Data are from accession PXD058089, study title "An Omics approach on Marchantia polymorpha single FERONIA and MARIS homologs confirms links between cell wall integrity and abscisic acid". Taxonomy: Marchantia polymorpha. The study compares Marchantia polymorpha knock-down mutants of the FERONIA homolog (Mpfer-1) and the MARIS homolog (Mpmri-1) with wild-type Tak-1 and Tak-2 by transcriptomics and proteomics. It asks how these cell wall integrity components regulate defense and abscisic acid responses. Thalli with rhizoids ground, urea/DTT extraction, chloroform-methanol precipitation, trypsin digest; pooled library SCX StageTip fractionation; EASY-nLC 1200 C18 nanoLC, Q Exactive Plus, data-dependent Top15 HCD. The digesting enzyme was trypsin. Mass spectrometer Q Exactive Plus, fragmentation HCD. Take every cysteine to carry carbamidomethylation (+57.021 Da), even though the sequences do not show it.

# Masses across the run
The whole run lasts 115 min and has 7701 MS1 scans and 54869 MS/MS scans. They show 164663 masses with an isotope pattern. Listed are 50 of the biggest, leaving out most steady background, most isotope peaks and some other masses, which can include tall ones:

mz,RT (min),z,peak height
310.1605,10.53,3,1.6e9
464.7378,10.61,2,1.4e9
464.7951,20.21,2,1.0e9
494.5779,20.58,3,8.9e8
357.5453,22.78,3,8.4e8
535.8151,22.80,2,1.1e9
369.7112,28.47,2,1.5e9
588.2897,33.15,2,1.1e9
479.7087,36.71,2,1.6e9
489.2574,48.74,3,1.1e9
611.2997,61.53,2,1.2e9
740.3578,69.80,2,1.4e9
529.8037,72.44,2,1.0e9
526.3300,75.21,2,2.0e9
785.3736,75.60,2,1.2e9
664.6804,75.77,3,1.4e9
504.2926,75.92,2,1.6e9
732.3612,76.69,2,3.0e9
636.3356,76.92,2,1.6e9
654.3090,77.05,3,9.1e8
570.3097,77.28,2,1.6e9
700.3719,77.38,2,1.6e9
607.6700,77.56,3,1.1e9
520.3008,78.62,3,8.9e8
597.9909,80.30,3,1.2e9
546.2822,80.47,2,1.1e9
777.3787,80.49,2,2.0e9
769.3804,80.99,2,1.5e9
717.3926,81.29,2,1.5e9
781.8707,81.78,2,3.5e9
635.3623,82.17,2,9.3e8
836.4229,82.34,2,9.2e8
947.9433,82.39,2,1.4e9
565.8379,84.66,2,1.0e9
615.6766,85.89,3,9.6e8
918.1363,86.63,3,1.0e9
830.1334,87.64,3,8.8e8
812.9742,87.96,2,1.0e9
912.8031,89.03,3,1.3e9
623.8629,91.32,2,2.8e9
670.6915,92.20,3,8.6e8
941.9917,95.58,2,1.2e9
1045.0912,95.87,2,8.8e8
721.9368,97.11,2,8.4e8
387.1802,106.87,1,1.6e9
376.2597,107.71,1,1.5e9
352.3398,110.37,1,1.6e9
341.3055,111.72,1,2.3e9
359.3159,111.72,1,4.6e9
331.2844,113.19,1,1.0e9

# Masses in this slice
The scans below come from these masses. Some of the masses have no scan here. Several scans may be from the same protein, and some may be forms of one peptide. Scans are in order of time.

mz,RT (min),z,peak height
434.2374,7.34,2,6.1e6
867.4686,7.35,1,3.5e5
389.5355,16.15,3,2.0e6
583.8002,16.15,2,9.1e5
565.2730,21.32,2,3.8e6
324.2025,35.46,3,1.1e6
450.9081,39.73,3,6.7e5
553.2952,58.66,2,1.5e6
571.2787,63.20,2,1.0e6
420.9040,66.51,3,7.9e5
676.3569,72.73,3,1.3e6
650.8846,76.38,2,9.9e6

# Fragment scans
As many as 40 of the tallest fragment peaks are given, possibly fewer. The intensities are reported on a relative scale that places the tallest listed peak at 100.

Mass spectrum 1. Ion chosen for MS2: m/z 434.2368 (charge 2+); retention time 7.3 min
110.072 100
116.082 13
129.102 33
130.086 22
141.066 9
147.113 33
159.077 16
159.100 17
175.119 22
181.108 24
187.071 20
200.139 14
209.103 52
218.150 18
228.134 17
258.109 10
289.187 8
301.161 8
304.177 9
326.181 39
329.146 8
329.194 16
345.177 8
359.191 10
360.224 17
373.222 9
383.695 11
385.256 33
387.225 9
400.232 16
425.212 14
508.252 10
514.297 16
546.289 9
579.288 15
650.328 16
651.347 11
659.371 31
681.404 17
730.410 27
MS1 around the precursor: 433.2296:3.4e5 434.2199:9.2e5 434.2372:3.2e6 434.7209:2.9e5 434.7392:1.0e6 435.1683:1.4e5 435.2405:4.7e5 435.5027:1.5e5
Hits:
#1 HAIADAAAK (99%)
Fragment assignments:
* 110.072 = immonium H
* 129.102 = y1-H2O
* 130.086 = y1-NH3
* 147.113 = y1
* 159.077 = internal AD-CO
* 181.108 = a2
* 187.071 = internal AD
* 200.139 = y2-H2O
* 209.103 = b2
* 218.150 = y2
* 258.109 = internal ADA
* 289.187 = y3
* 304.177 = b3-H2O
* 329.146 = internal ADAA
* 360.224 = y4
* 508.252 = b5
* 546.289 = y6
* 579.288 = b6
* 650.328 = b7
* 659.371 = y7
* 730.410 = y8

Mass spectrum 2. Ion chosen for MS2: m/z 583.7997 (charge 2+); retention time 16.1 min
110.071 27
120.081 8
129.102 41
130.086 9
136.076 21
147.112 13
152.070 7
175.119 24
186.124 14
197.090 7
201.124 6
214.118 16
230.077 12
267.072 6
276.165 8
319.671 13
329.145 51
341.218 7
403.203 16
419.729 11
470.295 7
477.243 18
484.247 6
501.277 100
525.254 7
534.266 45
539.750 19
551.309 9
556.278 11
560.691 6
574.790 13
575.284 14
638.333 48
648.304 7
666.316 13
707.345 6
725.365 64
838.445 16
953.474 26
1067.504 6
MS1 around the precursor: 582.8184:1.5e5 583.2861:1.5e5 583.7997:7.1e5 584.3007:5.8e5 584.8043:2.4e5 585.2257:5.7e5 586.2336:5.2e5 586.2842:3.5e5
Hits:
#1 VNDLSHPQTR (99%)
Fragment assignments:
* 110.071 = immonium H
* 175.119 = y1
* 186.124 = a2
* 197.090 = b2-NH3
* 201.124 = internal LS
* 214.118 = b2
* 230.077 = internal ND
* 276.165 = y2
* 319.671 = y5 2+
* 329.145 = b3
* 419.729 = y7 2+
* 477.243 = y8 2+
* 484.247 = y4-NH3
* 501.277 = y4
* 525.254 = y9-H2O 2+
* 534.266 = y9 2+
* 574.790 = prec-H2O 2+
* 575.284 = prec-NH3 2+
* 638.333 = y5
* 648.304 = b6-H2O
* 666.316 = b6
* 725.365 = y6
* 838.445 = y7
* 953.474 = y8

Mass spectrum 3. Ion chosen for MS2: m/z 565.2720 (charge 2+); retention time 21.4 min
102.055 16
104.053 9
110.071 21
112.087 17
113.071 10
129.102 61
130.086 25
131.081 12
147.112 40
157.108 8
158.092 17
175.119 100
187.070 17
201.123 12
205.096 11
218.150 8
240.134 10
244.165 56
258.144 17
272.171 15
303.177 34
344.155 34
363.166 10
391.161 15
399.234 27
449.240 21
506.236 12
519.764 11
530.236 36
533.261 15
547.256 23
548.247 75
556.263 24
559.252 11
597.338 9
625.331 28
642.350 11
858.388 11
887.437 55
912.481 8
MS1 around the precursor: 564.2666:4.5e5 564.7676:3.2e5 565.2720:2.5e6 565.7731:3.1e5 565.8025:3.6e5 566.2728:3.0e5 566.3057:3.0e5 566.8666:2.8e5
Hits: no peptide assigned

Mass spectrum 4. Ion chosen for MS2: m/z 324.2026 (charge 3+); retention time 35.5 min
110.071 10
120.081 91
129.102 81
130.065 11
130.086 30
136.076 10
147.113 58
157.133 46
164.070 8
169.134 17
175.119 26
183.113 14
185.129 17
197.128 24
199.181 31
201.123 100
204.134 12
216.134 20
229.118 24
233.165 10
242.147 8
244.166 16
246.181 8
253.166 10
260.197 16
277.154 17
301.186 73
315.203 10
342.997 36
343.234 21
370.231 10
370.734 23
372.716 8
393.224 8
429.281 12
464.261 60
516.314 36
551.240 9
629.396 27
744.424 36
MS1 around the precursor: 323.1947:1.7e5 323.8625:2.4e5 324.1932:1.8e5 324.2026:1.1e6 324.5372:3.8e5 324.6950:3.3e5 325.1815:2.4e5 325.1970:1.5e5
Hits:
#1 IIDLSKPGK (99%)
Fragment assignments:
* 129.102 = y1-H2O
* 130.086 = y1-NH3
* 147.113 = y1
* 199.181 = a2
* 204.134 = y2
* 301.186 = y3
* 315.203 = y6 2+
* 372.716 = y7 2+
* 429.281 = y4
* 516.314 = y5
* 629.396 = y6
* 744.424 = y7

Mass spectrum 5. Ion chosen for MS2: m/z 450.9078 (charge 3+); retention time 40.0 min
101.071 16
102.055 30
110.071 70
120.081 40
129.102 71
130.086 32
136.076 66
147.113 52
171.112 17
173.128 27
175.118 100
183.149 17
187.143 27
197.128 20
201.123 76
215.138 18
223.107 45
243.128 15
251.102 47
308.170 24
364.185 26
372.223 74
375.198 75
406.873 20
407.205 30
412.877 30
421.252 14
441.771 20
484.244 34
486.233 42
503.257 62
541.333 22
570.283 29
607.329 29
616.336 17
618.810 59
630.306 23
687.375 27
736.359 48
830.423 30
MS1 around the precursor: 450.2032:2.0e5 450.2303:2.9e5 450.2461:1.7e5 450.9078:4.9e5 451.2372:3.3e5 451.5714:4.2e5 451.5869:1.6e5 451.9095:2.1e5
Hits:
#1 LPTAHSIEEPGAK with an M+1 precursor (99%)
Fragment assignments:
* 102.055 = immonium E
* 110.071 = immonium H
* 129.102 = y1-H2O
* 130.086 = y1-NH3
* 147.113 = y1
* 183.149 = a2
* 201.123 = y2-NH3
* 372.223 = y4
* 407.205 = y8-NH3 2+
* 412.877 = y12 3+
* 484.244 = y9 2+
* 570.283 = y11 2+
* 618.810 = y12 2+
* 630.306 = y6
* 830.423 = y8

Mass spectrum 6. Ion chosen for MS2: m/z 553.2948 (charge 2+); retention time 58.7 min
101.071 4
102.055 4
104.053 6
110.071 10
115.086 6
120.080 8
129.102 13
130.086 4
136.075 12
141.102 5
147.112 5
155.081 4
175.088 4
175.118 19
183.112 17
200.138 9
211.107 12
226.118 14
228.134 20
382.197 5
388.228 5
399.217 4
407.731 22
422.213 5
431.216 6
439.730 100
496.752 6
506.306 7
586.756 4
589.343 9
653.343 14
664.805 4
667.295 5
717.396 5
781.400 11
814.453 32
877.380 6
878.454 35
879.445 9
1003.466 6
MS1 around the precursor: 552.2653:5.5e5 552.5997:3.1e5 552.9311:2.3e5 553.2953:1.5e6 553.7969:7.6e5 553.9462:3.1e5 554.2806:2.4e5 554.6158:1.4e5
Hits:
#1 LNPQM(+15.99)AFIR (99%)
Fragment assignments:
* 101.071 = immonium Q
* 104.053 = immonium M
* 120.080 = immonium F
* 175.118 = y1
* 200.138 = a2
* 211.107 = b2-NH3
* 226.118 = internal PQ
* 228.134 = b2
* 407.731 = y7-CH4SO 2+
* 431.216 = y7-NH3 2+
* 439.730 = y7 2+
* 496.752 = y8 2+
* 506.306 = y4
* 589.343 = y5-CH4SO
* 653.343 = y5
* 781.400 = y6
* 814.453 = y7-CH4SO
* 878.454 = y7

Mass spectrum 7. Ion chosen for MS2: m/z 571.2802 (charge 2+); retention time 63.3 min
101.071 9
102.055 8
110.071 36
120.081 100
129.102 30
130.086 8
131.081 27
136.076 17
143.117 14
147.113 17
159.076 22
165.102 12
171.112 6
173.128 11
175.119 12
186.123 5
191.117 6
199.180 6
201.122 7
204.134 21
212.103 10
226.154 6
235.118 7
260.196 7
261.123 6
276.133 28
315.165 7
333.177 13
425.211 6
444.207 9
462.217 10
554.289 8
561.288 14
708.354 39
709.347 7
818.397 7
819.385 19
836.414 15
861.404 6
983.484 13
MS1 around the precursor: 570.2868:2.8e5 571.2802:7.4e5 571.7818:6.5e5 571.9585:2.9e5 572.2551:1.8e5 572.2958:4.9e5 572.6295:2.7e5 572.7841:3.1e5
Hits:
#1 SAFQFVEEGK (99%)
Fragment assignments:
* 101.071 = immonium Q
* 102.055 = immonium E
* 120.081 = immonium F
* 129.102 = y1-H2O
* 130.086 = y1-NH3
* 131.081 = a2
* 147.113 = y1
* 159.076 = b2
* 186.123 = y2-H2O
* 204.134 = y2
* 276.133 = internal FQ
* 315.165 = y3-H2O
* 333.177 = y3
* 444.207 = y4-H2O
* 462.217 = y4
* 561.288 = y5
* 708.354 = y6
* 818.397 = y7-H2O
* 819.385 = y7-NH3
* 836.414 = y7
* 983.484 = y8

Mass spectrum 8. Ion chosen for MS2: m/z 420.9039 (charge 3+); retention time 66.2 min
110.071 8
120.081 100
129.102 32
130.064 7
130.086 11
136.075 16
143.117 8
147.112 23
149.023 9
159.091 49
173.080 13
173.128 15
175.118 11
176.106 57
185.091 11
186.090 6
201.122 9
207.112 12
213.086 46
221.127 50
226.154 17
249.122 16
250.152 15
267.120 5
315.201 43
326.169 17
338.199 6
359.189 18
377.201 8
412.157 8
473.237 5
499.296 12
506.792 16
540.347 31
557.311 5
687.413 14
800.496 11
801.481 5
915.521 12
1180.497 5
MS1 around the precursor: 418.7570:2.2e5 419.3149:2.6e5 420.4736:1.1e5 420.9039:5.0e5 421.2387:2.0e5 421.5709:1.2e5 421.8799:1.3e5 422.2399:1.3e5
Hits:
#1 FTPDIFPKPAK (99%)
Fragment assignments:
* 120.081 = immonium F
* 129.102 = y1-H2O
* 130.086 = y1-NH3
* 147.112 = y1
* 185.091 = internal PD-CO
* 201.122 = y2-NH3
* 213.086 = internal PD
* 221.127 = a2
* 226.154 = internal PK
* 249.122 = b2
* 315.201 = y3
* 326.169 = internal PDI
* 338.199 = y9 3+
* 473.237 = internal PDIF
* 506.792 = y9 2+
* 540.347 = y5
* 557.311 = y10 2+
* 687.413 = y6
* 800.496 = y7
* 915.521 = y8

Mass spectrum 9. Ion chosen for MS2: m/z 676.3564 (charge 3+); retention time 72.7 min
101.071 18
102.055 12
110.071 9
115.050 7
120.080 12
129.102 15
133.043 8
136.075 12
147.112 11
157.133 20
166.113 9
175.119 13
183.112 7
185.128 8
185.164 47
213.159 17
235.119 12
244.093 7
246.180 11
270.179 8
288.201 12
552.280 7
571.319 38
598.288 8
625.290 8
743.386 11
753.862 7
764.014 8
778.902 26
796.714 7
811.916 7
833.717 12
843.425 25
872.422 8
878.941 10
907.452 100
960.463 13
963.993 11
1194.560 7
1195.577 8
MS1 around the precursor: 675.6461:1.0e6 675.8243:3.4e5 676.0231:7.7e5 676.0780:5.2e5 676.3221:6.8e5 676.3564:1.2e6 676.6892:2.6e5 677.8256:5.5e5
Hits:
#1 VLGAEATQDPTRLEQEIR with an M+1 precursor (99%)
Fragment assignments:
* 101.071 = immonium Q
* 102.055 = immonium E
* 175.119 = y1
* 185.164 = a2
* 213.159 = b2
* 244.093 = internal QD
* 270.179 = b3
* 288.201 = y2
* 571.319 = y9 2+
* 743.386 = y12 2+
* 778.902 = y13 2+
* 843.425 = y14 2+
* 878.941 = y15 2+
* 907.452 = y16 2+
* 963.993 = y17 2+

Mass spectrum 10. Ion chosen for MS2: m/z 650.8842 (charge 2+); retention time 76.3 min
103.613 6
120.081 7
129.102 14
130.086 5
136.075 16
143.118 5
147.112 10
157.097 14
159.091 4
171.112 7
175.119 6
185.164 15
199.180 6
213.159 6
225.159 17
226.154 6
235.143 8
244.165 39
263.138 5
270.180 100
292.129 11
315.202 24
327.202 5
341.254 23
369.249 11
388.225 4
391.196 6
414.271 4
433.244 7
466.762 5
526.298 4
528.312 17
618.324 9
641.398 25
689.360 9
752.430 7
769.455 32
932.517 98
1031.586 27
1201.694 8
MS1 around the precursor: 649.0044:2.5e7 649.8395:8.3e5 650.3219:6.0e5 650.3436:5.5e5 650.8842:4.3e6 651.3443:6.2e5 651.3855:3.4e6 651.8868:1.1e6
Hits:
#1 VGLVYQINVAPK (99%)
Fragment assignments:
* 129.102 = a2
* 130.086 = y1-NH3
* 136.075 = immonium Y
* 143.118 = internal GL-CO
* 147.112 = y1
* 157.097 = b2
* 171.112 = internal GL
* 185.164 = internal LV-CO
* 213.159 = internal LV
* 226.154 = y2-H2O
* 235.143 = internal VY-CO
* 244.165 = y2
* 263.138 = internal VY
* 270.180 = b3
* 292.129 = internal YQ
* 315.202 = y3
* 327.202 = internal INV
* 341.254 = a4
* 369.249 = b4
* 391.196 = internal VYQ
* 414.271 = y4
* 433.244 = internal GLVY
* 466.762 = y8 2+
* 528.312 = y5
* 641.398 = y6
* 752.430 = y7-NH3
* 769.455 = y7
* 932.517 = y8
* 1031.586 = y9
* 1201.694 = y11

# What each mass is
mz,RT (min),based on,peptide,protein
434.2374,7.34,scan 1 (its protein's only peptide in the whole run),HAIADAAAK,PDZ domain-containing protein (A0A176WNB6) (rests on one peptide)
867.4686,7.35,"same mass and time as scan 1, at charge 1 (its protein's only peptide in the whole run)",HAIADAAAK,PDZ domain-containing protein (A0A176WNB6) (rests on one peptide)
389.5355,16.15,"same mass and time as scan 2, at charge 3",VNDLSHPQTR,Uncharacterized protein (A0A176WE89)
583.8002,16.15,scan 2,VNDLSHPQTR,Uncharacterized protein (A0A176WE89)
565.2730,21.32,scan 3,unlabelled,-
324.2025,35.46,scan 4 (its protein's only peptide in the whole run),IIDLSKPGK,Peroxin/Ferlin domain-containing protein (A0AAF6AYT3) (rests on one peptide)
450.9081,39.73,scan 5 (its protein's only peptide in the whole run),LPTAHSIEEPGAK with an M+1 precursor,Peroxin/Ferlin domain-containing protein (A0AAF6AYT3) (rests on one peptide)
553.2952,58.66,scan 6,LNPQM(+15.99)AFIR,SCP2 domain-containing protein (A0A176VXZ7)
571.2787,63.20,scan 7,SAFQFVEEGK,Uncharacterized protein (A0A176WE89)
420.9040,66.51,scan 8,FTPDIFPKPAK,SCP2 domain-containing protein (A0A176VXZ7)
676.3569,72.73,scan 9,VLGAEATQDPTRLEQEIR with an M+1 precursor,Uncharacterized protein (A0A176WE89)
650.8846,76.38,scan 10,VGLVYQINVAPK,SCP2 domain-containing protein (A0A176VXZ7)

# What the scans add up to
- Scans 2, 7 and 9: 3 peptides of Uncharacterized protein (AXG93_2018s1200, A0A176WE89). These scans cover residues 337-346, 507-524 and 572-581 of its 698 residues.
- Scans 4 and 5: 2 peptides of Peroxin/Ferlin domain-containing protein (Mp_3g08780, A0AAF6AYT3). These scans cover residues 2675-2687 and 3322-3330 of its 4447 residues.
- Scans 6, 8 and 10: 3 peptides of SCP2 domain-containing protein (AXG93_4368s1440, A0A176VXZ7). These scans cover residues 39-50, 96-104 and 119-129 of its 130 residues.